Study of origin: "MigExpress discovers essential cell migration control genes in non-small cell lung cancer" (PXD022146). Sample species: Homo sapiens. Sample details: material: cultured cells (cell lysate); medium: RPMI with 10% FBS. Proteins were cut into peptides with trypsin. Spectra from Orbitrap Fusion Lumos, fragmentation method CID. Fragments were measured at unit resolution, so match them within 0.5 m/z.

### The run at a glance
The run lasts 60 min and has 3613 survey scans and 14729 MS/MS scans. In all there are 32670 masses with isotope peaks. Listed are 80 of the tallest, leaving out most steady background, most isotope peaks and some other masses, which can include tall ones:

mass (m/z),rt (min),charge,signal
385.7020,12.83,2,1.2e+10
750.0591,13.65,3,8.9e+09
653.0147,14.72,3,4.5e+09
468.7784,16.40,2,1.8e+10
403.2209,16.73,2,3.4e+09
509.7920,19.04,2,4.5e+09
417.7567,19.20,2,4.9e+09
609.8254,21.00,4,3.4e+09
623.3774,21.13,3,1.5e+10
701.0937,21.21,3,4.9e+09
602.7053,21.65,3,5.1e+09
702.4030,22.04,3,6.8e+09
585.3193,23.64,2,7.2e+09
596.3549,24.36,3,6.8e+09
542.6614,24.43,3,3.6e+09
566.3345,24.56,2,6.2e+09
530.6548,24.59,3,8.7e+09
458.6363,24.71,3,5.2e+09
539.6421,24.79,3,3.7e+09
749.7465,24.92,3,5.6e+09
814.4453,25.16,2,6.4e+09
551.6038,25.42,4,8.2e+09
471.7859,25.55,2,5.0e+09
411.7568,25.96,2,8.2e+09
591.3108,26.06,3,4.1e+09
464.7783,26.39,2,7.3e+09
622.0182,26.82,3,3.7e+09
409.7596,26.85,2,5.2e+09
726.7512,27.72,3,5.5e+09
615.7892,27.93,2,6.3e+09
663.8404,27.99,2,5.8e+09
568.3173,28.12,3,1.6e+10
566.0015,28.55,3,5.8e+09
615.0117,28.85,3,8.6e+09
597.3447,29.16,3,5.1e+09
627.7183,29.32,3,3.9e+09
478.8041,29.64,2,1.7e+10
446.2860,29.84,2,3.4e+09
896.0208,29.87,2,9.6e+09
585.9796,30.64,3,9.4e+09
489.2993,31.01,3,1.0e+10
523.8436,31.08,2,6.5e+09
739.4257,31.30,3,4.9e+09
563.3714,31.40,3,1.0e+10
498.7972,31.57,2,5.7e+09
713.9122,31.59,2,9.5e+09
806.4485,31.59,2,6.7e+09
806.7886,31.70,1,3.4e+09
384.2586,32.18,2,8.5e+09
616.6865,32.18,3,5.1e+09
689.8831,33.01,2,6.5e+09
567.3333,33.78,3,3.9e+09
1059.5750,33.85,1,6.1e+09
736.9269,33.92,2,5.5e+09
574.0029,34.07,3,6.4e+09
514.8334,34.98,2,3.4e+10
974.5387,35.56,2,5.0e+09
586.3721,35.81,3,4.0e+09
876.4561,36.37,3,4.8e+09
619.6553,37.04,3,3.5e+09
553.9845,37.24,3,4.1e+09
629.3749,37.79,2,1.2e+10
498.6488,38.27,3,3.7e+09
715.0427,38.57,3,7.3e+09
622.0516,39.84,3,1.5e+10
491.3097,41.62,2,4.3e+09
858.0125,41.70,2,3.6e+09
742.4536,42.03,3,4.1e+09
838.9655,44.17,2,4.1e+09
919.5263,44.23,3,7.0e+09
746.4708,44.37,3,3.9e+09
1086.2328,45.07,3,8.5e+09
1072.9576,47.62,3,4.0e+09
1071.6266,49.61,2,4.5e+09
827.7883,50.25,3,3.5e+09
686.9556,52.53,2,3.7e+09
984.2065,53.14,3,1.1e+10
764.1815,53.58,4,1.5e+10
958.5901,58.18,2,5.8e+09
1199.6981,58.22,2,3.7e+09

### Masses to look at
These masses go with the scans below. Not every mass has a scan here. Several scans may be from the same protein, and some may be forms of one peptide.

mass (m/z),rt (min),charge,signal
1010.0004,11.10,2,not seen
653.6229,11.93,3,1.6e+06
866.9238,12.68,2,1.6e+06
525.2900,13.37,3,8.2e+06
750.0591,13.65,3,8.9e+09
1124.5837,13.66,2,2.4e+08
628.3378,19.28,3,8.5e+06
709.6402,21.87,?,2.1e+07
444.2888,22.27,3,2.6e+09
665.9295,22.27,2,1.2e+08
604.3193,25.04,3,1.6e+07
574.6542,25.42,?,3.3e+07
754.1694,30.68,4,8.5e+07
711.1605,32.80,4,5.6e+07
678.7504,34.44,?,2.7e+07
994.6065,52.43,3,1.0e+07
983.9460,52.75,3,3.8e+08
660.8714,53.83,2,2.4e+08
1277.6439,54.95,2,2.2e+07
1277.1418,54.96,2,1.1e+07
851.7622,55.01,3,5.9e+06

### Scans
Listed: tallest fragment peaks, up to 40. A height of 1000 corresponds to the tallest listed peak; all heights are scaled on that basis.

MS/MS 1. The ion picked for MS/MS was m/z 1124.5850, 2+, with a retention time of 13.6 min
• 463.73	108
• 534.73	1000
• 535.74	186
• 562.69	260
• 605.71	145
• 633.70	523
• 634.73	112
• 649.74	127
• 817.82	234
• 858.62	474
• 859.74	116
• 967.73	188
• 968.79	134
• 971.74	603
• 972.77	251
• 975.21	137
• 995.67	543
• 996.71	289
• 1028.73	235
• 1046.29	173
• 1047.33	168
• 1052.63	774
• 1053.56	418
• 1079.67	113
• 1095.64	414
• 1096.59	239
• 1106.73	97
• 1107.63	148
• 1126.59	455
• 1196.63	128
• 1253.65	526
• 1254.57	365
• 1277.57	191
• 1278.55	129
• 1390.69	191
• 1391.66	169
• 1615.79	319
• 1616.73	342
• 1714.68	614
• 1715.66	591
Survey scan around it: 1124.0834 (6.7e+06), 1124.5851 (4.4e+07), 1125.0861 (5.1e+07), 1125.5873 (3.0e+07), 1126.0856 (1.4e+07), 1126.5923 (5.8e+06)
Ions assigned:
m/z 534.73: y3
m/z 1052.63: b8
m/z 971.74: y8
m/z 995.67: b7
m/z 1253.65: y12
m/z 633.70: b4
m/z 858.62: b6
m/z 1053.56: b8 13C
m/z 1254.57: y12 13C
m/z 1616.73: y15 13C
m/z 1615.79: y15
m/z 996.71: b7 13C
m/z 562.69: b3 or b9++
m/z 972.77: y8 13C
m/z 1028.73: y9
m/z 817.82: y6
m/z 1277.57: b11
m/z 1390.69: y13
m/z 967.73: a7
m/z 535.74: y3 13C
m/z 1391.66: y13 13C
m/z 1107.63: y10-H2O
m/z 1278.55: b11 13C
m/z 1196.63: y11
m/z 649.74: y4
m/z 859.74: b6 13C
m/z 634.73: b4 13C
m/z 463.73: y2
m/z 1106.73: b9-NH3
Plausible peptides:
#1 [TMT6plex]-ATC[Carbamidomethyl]APQHGAPGPGPADASK[TMT6plex] (confidence 0.99)

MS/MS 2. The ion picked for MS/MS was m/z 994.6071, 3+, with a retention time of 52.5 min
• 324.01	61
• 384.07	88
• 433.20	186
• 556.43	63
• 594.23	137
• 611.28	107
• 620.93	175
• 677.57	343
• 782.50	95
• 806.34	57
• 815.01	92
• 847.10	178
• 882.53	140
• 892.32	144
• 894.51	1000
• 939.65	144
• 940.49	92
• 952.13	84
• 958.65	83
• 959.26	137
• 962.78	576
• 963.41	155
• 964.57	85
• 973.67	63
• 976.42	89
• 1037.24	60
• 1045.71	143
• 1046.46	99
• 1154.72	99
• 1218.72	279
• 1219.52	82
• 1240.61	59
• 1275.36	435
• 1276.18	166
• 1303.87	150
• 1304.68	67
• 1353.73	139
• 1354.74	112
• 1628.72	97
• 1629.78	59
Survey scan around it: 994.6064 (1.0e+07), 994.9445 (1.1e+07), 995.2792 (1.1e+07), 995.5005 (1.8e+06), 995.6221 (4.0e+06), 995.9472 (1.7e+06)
Ions assigned:
m/z 1275.36: b18++
m/z 677.57: b8++
m/z 1218.72: y8 or b17++
m/z 433.20: y2
m/z 847.10: b11++
m/z 620.93: b7++
m/z 1303.87: b19++
m/z 892.32: y5
m/z 939.65: b13++
m/z 1045.71: b15++
m/z 882.53: b12++
m/z 1353.73: b8
m/z 1354.74: b8 13C
m/z 1154.72: b16++
m/z 1628.72: y12
m/z 782.50: b10++ or b3-NH3
m/z 815.01: y12++
m/z 976.42: y15-H2O++
m/z 556.43: b6++
m/z 973.67: y6-H2O
m/z 1240.61: b7
m/z 1629.78: y12 13C
Plausible peptides:
#1 [TMT6plex]-IK[TMT6plex]VVNVELPIEANLVW[Dioxidation]QLGK[TMT6plex] (confidence 0.90)

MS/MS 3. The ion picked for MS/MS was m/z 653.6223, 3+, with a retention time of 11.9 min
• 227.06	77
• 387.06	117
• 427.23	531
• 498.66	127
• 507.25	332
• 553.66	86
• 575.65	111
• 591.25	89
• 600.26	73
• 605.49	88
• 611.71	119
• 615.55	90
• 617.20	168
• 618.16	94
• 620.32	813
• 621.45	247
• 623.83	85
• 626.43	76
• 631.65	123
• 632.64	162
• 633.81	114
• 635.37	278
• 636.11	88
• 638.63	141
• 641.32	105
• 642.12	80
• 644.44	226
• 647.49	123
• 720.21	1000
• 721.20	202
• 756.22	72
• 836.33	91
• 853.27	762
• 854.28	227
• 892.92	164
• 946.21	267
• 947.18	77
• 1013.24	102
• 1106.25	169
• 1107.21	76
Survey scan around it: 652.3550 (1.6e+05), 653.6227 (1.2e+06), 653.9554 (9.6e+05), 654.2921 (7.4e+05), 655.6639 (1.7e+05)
Ions assigned:
m/z 720.21: b4
m/z 620.32: y10++
m/z 853.27: y7
m/z 427.23: y7++
m/z 507.25: y8++
m/z 946.21: b6
m/z 854.28: y7 13C
m/z 721.20: b4 13C
m/z 1106.25: b7
m/z 892.92: b13++
m/z 647.49: p-H2O+++
m/z 1013.24: y8
m/z 836.33: b12++
m/z 591.25: b3
m/z 553.66: b7++
m/z 947.18: b6 13C
m/z 1107.21: b7 13C
m/z 756.22: y6
Plausible peptides:
#1 [TMT6plex]-NC[Carbamidomethyl]SEPEC[Carbamidomethyl]PGNC[Carbamidomethyl]HLR (confidence 0.99)

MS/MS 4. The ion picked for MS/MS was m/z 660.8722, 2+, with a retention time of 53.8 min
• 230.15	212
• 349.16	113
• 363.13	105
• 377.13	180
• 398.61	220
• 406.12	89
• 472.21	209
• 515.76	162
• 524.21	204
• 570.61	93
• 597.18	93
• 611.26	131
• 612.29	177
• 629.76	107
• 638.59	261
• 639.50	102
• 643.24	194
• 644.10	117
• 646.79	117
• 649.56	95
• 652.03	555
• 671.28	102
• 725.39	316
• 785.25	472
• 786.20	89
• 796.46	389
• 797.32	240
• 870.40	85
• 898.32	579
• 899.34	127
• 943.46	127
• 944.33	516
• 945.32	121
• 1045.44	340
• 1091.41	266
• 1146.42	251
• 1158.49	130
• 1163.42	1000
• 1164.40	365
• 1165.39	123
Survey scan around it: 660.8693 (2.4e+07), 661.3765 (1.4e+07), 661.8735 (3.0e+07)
Ions assigned:
m/z 898.32: b5
m/z 652.03: p-H2O++
m/z 944.33: y7
m/z 785.25: b4
m/z 1045.44: b6
m/z 1146.42: b7
m/z 797.32: y6
m/z 524.21: b2
m/z 643.24: a3
m/z 377.13: b1
m/z 899.34: b5 13C
m/z 945.32: y7 13C
m/z 349.16: a1
m/z 671.28: b3
m/z 406.12: y3-NH3
m/z 786.20: b4 13C
m/z 870.40: a5
Plausible peptides:
#1 [TMT6plex]-FFFNIFTR (confidence 0.99)

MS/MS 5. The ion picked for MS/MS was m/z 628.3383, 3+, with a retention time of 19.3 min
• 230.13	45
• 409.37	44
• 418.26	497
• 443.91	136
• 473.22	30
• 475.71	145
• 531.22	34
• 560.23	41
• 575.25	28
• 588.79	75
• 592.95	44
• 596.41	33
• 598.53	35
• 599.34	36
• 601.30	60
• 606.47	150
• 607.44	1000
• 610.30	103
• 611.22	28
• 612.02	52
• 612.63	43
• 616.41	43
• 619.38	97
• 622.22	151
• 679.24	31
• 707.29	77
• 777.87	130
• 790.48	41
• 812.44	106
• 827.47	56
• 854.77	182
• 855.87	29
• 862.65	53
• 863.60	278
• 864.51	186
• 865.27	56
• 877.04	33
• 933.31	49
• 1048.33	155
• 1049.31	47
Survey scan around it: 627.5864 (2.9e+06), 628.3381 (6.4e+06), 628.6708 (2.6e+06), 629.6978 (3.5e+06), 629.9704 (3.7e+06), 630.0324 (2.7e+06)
Ions assigned:
m/z 418.26: y5++
m/z 854.77: b12++
m/z 1048.33: b8
m/z 622.22: p-H2O+++
m/z 475.71: y6++
m/z 777.87: y12++
m/z 707.29: b5
m/z 588.79: y8++
m/z 933.31: b7
m/z 1049.31: b8 13C
m/z 790.48: b11++
m/z 560.23: b4
m/z 531.22: y7-H2O++
m/z 679.24: a5
m/z 473.22: b3
Plausible peptides:
#1 [TMT6plex]-VSGSFPEDSSK[TMT6plex]ER (confidence 0.99)

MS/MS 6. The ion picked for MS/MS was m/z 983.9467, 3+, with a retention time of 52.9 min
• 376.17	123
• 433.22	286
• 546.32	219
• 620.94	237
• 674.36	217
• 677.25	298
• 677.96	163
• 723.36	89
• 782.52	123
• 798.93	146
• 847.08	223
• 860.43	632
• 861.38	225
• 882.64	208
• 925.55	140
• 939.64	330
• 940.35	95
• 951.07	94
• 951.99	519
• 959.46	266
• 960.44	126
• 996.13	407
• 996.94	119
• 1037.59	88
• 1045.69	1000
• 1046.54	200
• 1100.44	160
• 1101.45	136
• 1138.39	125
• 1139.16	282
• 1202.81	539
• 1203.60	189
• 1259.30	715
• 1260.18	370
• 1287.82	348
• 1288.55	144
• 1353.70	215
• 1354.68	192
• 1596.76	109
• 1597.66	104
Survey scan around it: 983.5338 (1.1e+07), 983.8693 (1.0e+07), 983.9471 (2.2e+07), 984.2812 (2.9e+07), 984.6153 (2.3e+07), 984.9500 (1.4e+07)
Against scan 2, this peptide measures about 31.98 Da lighter. The peaks in common include scan 2's b7++, b8, b8++, b11++, b12++, b13++, b15++ and y2. Shifted by that mass, divided by the ion's charge: scan 2's b16++ to 1139.16, b18++ to 1259.30, b19++ to 1287.82, y5 to 860.43, y12 to 1596.76.
Ions assigned:
m/z 1045.69: b15++
m/z 1259.30: b18++
m/z 860.43: y5
m/z 1202.81: b17++
m/z 996.13: b14++
m/z 1287.82: b19++
m/z 939.64: b13++
m/z 677.25: b8++
m/z 433.22: y2
m/z 1139.16: b16++
m/z 959.46: y6
m/z 620.94: b7++
m/z 861.38: y5 13C
m/z 847.08: b11++
m/z 546.32: y3
m/z 674.36: y4
m/z 1353.70: b8
m/z 882.64: b12++
m/z 1354.68: b8 13C
m/z 798.93: y12++
m/z 960.44: y6 13C
m/z 376.17: y1
m/z 782.52: b10++ or b3-NH3
m/z 1596.76: y12
m/z 1597.66: y12 13C
Plausible peptides:
#1 [TMT6plex]-IK[TMT6plex]VVNVELPIEANLVWQLGK[TMT6plex] (confidence 0.99)

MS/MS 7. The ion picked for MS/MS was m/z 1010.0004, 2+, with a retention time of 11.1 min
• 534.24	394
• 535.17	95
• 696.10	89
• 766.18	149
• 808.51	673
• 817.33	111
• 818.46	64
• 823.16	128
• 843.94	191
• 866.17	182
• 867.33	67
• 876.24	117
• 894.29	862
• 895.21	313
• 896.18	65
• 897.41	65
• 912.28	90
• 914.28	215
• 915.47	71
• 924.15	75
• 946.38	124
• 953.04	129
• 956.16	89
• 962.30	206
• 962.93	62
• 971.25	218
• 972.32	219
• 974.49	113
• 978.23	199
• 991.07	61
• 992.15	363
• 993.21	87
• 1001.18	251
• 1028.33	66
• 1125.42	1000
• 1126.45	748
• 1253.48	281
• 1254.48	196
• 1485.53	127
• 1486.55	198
Against scan 1, this peptide measures about 229.17 Da lighter. The peaks in common include that scan's y3, y6, y8, y9 and y12. Moved by the same mass: that scan's b7 to 766.18, b8 to 823.16.
Ions assigned:
m/z 1125.42: y10
m/z 894.29: b9
m/z 1126.45: y10 13C
m/z 808.51: y15++
m/z 534.24: y3
m/z 895.21: b9 13C
m/z 1253.48: y12
m/z 1001.18: p-H2O++
m/z 971.25: y8
m/z 1254.48: y12 13C
m/z 843.94: y16++
m/z 766.18: b7
m/z 823.16: b8
m/z 1485.53: b16
m/z 876.24: b9-H2O
m/z 974.49: y18++
m/z 817.33: y6
m/z 535.17: y3 13C
m/z 924.15: y17++
m/z 1028.33: y9
m/z 818.46: y6 13C
Plausible peptides:
#1 ATC[Carbamidomethyl]APQHGAPGPGPADASK[TMT6plex] (confidence 0.99)

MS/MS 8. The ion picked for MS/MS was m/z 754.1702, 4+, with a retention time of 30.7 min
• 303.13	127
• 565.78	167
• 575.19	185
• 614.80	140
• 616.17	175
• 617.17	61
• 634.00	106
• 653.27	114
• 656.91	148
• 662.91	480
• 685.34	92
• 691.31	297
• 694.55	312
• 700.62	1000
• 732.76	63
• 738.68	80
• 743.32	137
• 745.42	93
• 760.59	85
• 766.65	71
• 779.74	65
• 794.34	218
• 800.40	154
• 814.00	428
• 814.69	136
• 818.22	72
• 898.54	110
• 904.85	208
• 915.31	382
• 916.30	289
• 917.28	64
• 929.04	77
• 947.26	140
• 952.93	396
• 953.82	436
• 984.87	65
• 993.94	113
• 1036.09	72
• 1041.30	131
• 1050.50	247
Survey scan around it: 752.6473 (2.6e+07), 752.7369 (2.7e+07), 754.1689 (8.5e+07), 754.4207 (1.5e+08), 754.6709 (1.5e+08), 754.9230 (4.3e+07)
Ions assigned:
m/z 700.62: b12+++
m/z 662.91: b11+++
m/z 814.00: y17+++
m/z 915.31: y8
m/z 694.55: y16+++ or b12-H2O+++
m/z 1050.50: b12++
m/z 575.19: b3
m/z 616.17: y5
m/z 800.40: b15+++ or y7-H2O
m/z 947.26: b19+++
m/z 1041.30: b12-H2O++ or y16++
m/z 303.13: y2
m/z 993.94: b11++
m/z 634.00: b10+++
m/z 818.22: y7
m/z 766.65: b14+++
m/z 732.76: b13+++
m/z 617.17: y5 13C
Plausible peptides:
#1 [TMT6plex]-ETDK[TMT6plex]YIK[TMT6plex]EFGSLPTTPSEQR (confidence 0.99)

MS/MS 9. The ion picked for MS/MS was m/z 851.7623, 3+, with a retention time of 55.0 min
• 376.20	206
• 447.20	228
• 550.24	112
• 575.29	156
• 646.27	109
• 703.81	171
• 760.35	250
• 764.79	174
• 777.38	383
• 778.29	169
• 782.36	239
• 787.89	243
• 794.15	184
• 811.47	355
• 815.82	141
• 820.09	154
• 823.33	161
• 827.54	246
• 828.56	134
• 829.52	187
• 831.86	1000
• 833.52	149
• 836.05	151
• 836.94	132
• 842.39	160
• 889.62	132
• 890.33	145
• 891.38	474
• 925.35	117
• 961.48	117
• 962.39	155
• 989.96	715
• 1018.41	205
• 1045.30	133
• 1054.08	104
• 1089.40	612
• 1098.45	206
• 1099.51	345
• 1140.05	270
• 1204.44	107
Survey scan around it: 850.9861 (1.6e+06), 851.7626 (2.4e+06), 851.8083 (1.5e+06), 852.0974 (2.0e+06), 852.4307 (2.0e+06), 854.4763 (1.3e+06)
Ions assigned:
m/z 831.86: b12++
m/z 989.96: b15++
m/z 1089.40: b17++
m/z 891.38: y6
m/z 760.35: y5
m/z 782.36: b11++
m/z 447.20: y2
m/z 376.20: y1
m/z 1018.41: b7
m/z 575.29: y3
m/z 646.27: y4
m/z 1204.44: b8
m/z 1054.08: b16++
Plausible peptides:
#1 [TMT6plex]-SVNEVMEWMNNVMNAQAK[TMT6plex] (confidence 0.90)

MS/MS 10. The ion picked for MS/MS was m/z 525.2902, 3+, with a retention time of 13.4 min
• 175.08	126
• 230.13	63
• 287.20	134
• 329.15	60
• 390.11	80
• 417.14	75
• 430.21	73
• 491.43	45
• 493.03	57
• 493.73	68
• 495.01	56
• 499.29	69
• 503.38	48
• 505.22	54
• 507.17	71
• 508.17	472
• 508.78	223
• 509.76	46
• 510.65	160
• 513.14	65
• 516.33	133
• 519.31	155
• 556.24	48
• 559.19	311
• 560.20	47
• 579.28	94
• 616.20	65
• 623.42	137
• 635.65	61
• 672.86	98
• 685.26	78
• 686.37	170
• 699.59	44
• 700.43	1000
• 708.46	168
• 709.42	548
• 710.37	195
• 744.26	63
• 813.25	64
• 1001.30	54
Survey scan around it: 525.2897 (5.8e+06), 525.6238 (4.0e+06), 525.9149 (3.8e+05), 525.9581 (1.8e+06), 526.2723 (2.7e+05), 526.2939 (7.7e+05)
Ions assigned:
m/z 700.43: b10++
m/z 508.17: y8++
m/z 559.19: b3
m/z 519.31: p-H2O+++
m/z 623.42: y10++
m/z 287.20: y4++
m/z 175.08: y1
m/z 579.28: b8++
m/z 685.26: y5-NH3
m/z 417.14: y3
m/z 430.21: b2
m/z 499.29: y8-H2O++
m/z 616.20: b4
m/z 744.26: b5
m/z 635.65: b9++
m/z 329.15: b1
m/z 1001.30: b7
m/z 556.24: y4-NH3
m/z 560.20: b3 13C
Plausible peptides:
#1 [TMT6plex]-VTEGQQERLER (confidence 0.99)

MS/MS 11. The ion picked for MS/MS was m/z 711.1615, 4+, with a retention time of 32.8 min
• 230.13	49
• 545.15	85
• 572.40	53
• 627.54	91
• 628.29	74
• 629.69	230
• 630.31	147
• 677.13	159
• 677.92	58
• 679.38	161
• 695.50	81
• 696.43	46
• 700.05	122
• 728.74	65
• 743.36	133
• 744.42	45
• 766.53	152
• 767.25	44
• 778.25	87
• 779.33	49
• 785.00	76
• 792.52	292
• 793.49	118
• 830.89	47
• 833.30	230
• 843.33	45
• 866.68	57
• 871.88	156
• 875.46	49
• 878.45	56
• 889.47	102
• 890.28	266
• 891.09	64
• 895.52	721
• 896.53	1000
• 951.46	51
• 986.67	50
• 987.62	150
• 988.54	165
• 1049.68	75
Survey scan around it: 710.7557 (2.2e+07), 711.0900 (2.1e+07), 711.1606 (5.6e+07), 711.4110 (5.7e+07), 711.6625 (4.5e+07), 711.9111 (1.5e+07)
Ions assigned:
m/z 792.52: y11++
m/z 890.28: b17+++
m/z 833.30: y17+++
m/z 679.38: b8++ or y9++
m/z 766.53: y15+++
m/z 630.31: a4 or b7++
m/z 743.36: b9++ or y10++
m/z 627.54: y3-H2O
m/z 545.15: b3
m/z 785.00: b10-H2O++
m/z 1049.68: b14++
m/z 866.68: b11-H2O++
m/z 572.40: b6++
m/z 875.46: b11++
Plausible peptides:
#1 [TMT6plex]-DAEIQK[TMT6plex]DVQTYYGQVLK[TMT6plex]R (confidence 0.99)

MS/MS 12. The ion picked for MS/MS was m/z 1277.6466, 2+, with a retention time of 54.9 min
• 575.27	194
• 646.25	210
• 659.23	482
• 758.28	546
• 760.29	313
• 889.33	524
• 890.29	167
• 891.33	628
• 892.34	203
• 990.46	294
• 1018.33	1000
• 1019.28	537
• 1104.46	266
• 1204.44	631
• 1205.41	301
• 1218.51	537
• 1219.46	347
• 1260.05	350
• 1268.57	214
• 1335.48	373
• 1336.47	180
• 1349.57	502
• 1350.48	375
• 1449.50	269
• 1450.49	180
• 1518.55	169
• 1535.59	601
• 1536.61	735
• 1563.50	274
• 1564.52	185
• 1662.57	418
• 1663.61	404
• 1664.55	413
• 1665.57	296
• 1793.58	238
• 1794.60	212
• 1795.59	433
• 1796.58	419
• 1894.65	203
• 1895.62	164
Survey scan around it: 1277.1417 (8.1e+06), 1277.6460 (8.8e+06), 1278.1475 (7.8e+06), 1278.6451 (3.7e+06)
Ions assigned:
m/z 1018.33: b7
m/z 1204.44: b8
m/z 891.33: y6
m/z 1535.59: y11
m/z 758.28: b5
m/z 1019.28: b7 13C
m/z 1218.51: y9
m/z 889.33: b6
m/z 1349.57: y10
m/z 659.23: b4
m/z 1795.59: y13
m/z 1796.58: y13 13C
m/z 1662.57: b12
m/z 1663.61: b12 13C
m/z 1350.48: y10 13C
m/z 1335.48: b9
m/z 1219.46: y9 13C
m/z 760.29: y5
m/z 1205.41: b8 13C
m/z 990.46: y7
m/z 1563.50: b11
m/z 1449.50: b10
m/z 1104.46: y8
m/z 1793.58: b13
m/z 1794.60: b13 13C
m/z 646.25: y4
m/z 892.34: y6 13C
m/z 1894.65: y14
m/z 575.27: y3
m/z 1564.52: b11 13C
m/z 1336.47: b9 13C
m/z 1450.49: b10 13C
m/z 1518.55: y11-NH3
m/z 890.29: b6 13C
m/z 1895.62: y14 13C
Plausible peptides:
#1 [TMT6plex]-SVNEVMEWMNNVMNAQAK[TMT6plex] via the M+1 peak (confidence 0.99)

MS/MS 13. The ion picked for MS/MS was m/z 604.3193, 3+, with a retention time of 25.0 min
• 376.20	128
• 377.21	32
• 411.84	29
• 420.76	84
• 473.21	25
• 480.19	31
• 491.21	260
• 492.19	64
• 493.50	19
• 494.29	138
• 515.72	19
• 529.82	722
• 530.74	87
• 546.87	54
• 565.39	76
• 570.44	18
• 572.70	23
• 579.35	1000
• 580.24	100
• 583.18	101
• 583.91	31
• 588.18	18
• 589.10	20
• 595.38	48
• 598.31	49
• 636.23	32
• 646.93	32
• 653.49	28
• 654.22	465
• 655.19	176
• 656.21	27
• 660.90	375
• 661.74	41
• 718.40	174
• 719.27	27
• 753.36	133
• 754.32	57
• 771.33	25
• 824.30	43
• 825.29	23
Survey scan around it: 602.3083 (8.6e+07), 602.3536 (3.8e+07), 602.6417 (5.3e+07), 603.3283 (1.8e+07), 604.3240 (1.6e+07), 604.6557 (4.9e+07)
Ions assigned:
m/z 579.35: b9++
m/z 529.82: b8++
m/z 654.22: y3
m/z 660.90: b10++
m/z 491.21: y2
m/z 655.19: y3 13C
m/z 718.40: b11++
m/z 494.29: b7++
m/z 753.36: y4
m/z 376.20: y1
m/z 420.76: b6++
m/z 492.19: y2 13C
m/z 754.32: y4 13C
m/z 824.30: y5
m/z 473.21: y2-H2O
m/z 825.29: y5 13C
Plausible peptides:
#1 [TMT6plex]-DHGETAFAVYDK[TMT6plex] (confidence 0.99)

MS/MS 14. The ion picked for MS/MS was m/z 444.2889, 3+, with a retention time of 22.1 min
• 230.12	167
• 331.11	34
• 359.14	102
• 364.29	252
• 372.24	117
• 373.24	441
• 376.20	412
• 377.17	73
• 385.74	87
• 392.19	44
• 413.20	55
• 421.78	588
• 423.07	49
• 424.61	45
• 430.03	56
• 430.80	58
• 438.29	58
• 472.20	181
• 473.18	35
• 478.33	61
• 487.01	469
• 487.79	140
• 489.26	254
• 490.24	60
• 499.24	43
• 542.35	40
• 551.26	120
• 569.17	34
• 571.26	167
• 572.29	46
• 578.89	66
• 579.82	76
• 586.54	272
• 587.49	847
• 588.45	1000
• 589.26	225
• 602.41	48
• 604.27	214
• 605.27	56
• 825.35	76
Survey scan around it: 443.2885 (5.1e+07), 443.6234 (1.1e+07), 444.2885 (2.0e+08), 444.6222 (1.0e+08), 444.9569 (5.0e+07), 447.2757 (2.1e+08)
Ions assigned:
m/z 421.78: b5++
m/z 487.01: y6++
m/z 376.20: y1
m/z 489.26: y2
m/z 364.29: b4++
m/z 604.27: y3
m/z 472.20: b2
m/z 571.26: b3
m/z 372.24: y4-NH3++ or y4-H2O++
m/z 359.14: b1
m/z 825.35: b5-NH3
m/z 377.17: y1 13C
m/z 490.24: y2 13C
m/z 605.27: y3 13C
m/z 572.29: b3 13C
m/z 473.18: b2 13C
m/z 331.11: a1
Plausible peptides:
#1 [TMT6plex]-EIVRDIK[TMT6plex] (confidence 0.90)

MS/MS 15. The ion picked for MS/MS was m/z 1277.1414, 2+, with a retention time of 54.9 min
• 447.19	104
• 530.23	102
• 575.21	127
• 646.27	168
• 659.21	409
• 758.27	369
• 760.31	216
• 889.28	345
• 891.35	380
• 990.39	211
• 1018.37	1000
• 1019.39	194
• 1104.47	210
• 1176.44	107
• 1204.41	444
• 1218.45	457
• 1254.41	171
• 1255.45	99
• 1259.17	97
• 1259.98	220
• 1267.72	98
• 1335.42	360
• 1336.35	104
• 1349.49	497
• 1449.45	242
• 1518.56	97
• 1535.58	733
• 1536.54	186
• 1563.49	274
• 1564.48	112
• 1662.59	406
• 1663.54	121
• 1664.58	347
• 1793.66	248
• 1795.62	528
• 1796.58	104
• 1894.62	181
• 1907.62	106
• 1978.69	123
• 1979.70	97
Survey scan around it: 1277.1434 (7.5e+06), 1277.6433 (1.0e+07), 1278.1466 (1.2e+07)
Same neutral mass as scan 9, at another charge and at about the same time. Shared peaks include scan 9's b7, b8, y2, y3, y4, y5 and y6.
Ions assigned:
m/z 1018.37: b7
m/z 1535.58: y11
m/z 1795.62: y13
m/z 1349.49: y10
m/z 1218.45: y9
m/z 1204.41: b8
m/z 659.21: b4
m/z 1662.59: b12
m/z 891.35: y6
m/z 758.27: b5
m/z 1335.42: b9
m/z 1664.58: y12
m/z 889.28: b6
m/z 1563.49: b11
m/z 1793.66: b13
m/z 1449.45: b10
m/z 760.31: y5
m/z 990.39: y7
m/z 1104.47: y8
m/z 1019.39: b7 13C
m/z 1536.54: y11 13C
m/z 1894.62: y14
m/z 646.27: y4
m/z 575.21: y3
m/z 1978.69: b15
m/z 1663.54: b12 13C
m/z 1564.48: b11 13C
m/z 1176.44: a8
m/z 1907.62: b14
m/z 1796.58: y13 13C
m/z 447.19: y2
m/z 1336.35: b9 13C
m/z 530.23: b3
m/z 1267.72: p-H2O++
m/z 1979.70: b15 13C
m/z 1518.56: y11-NH3
Plausible peptides:
#1 [TMT6plex]-SVNEVMEWMNNVMNAQAK[TMT6plex] (confidence 0.99)

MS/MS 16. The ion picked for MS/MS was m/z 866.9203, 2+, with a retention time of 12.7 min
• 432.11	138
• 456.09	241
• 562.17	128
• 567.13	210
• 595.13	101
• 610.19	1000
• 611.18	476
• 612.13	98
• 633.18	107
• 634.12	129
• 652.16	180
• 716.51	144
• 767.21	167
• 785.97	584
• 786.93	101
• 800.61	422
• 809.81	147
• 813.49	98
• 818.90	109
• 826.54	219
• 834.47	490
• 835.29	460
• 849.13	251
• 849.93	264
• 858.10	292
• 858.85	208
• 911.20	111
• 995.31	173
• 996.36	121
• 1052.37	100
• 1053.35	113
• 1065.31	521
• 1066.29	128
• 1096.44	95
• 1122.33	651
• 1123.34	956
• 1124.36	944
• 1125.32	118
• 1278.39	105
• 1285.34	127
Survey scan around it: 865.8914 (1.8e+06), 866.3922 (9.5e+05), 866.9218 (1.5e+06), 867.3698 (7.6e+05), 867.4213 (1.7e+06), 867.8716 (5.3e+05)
Against scan 1, this peptide measures about 515.33 Da lighter. Recurring here: that scan's b7 and b8. Moved by the same mass: that scan's y8 to 456.09 (y5 here).
Ions assigned:
m/z 610.19: y7
m/z 1123.34: b9
m/z 611.18: y7 13C
m/z 800.61: b15++
m/z 456.09: y5
m/z 995.31: b7
m/z 562.17: b3
m/z 996.36: b7 13C
m/z 633.18: b4
m/z 1052.37: b8
Plausible peptides:
#1 [TMT6plex]-ATC[Carbamidomethyl]APQHGAPGPGPAD (confidence 0.99)

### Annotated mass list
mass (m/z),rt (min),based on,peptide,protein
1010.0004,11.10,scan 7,ATC[Carbamidomethyl]APQHGAPGPGPADASK[TMT6plex],FLNA
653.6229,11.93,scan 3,[TMT6plex]-NC[Carbamidomethyl]SEPEC[Carbamidomethyl]PGNC[Carbamidomethyl]HLR,TNC
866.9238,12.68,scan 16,[TMT6plex]-ATC[Carbamidomethyl]APQHGAPGPGPAD,FLNA
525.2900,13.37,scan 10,[TMT6plex]-VTEGQQERLER,TRIM28
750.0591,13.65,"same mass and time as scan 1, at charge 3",[TMT6plex]-ATC[Carbamidomethyl]APQHGAPGPGPADASK[TMT6plex],FLNA
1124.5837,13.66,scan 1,[TMT6plex]-ATC[Carbamidomethyl]APQHGAPGPGPADASK[TMT6plex],FLNA
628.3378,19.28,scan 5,[TMT6plex]-VSGSFPEDSSK[TMT6plex]ER,STX7
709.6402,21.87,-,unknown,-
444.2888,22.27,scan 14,[TMT6plex]-EIVRDIK[TMT6plex],-
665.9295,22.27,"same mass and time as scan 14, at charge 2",[TMT6plex]-EIVRDIK[TMT6plex],-
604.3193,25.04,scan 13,[TMT6plex]-DHGETAFAVYDK[TMT6plex],TNC
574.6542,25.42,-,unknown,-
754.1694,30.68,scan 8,[TMT6plex]-ETDK[TMT6plex]YIK[TMT6plex]EFGSLPTTPSEQR,STX7
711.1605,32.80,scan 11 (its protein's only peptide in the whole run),[TMT6plex]-DAEIQK[TMT6plex]DVQTYYGQVLK[TMT6plex]R,AS3MT (rests on one peptide)
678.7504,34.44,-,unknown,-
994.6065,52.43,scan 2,[TMT6plex]-IK[TMT6plex]VVNVELPIEANLVW[Dioxidation]QLGK[TMT6plex],HSPH1
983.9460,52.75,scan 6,[TMT6plex]-IK[TMT6plex]VVNVELPIEANLVWQLGK[TMT6plex],HSPH1
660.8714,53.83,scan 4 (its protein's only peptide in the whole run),[TMT6plex]-FFFNIFTR,TFPI (rests on one peptide)
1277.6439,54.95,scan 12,[TMT6plex]-SVNEVMEWMNNVMNAQAK[TMT6plex] via the M+1 peak,HSPH1
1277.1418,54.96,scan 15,[TMT6plex]-SVNEVMEWMNNVMNAQAK[TMT6plex],HSPH1
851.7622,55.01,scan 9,[TMT6plex]-SVNEVMEWMNNVMNAQAK[TMT6plex],HSPH1

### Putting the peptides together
- Scans 1, 7 and 16: 2 peptides of Filamin-A (FLNA, P21333). These scans cover residues 2541-2559 of its 2647 residues.
- Scans 2, 6, 9, 12 and 15: 2 peptides of Heat shock protein 105 kDa (HSPH1, Q92598). These scans cover residues 589-608 and 754-771 of its 858 residues.
- Scans 3 and 13: 2 peptides of Tenascin (TNC, P24821). These scans cover residues 184-197 and 2078-2089 of its 2201 residues.
- Scans 5 and 8: 2 peptides of Syntaxin-7 (STX7, O15400). These scans cover residues 65-84 and 128-140 of its 261 residues.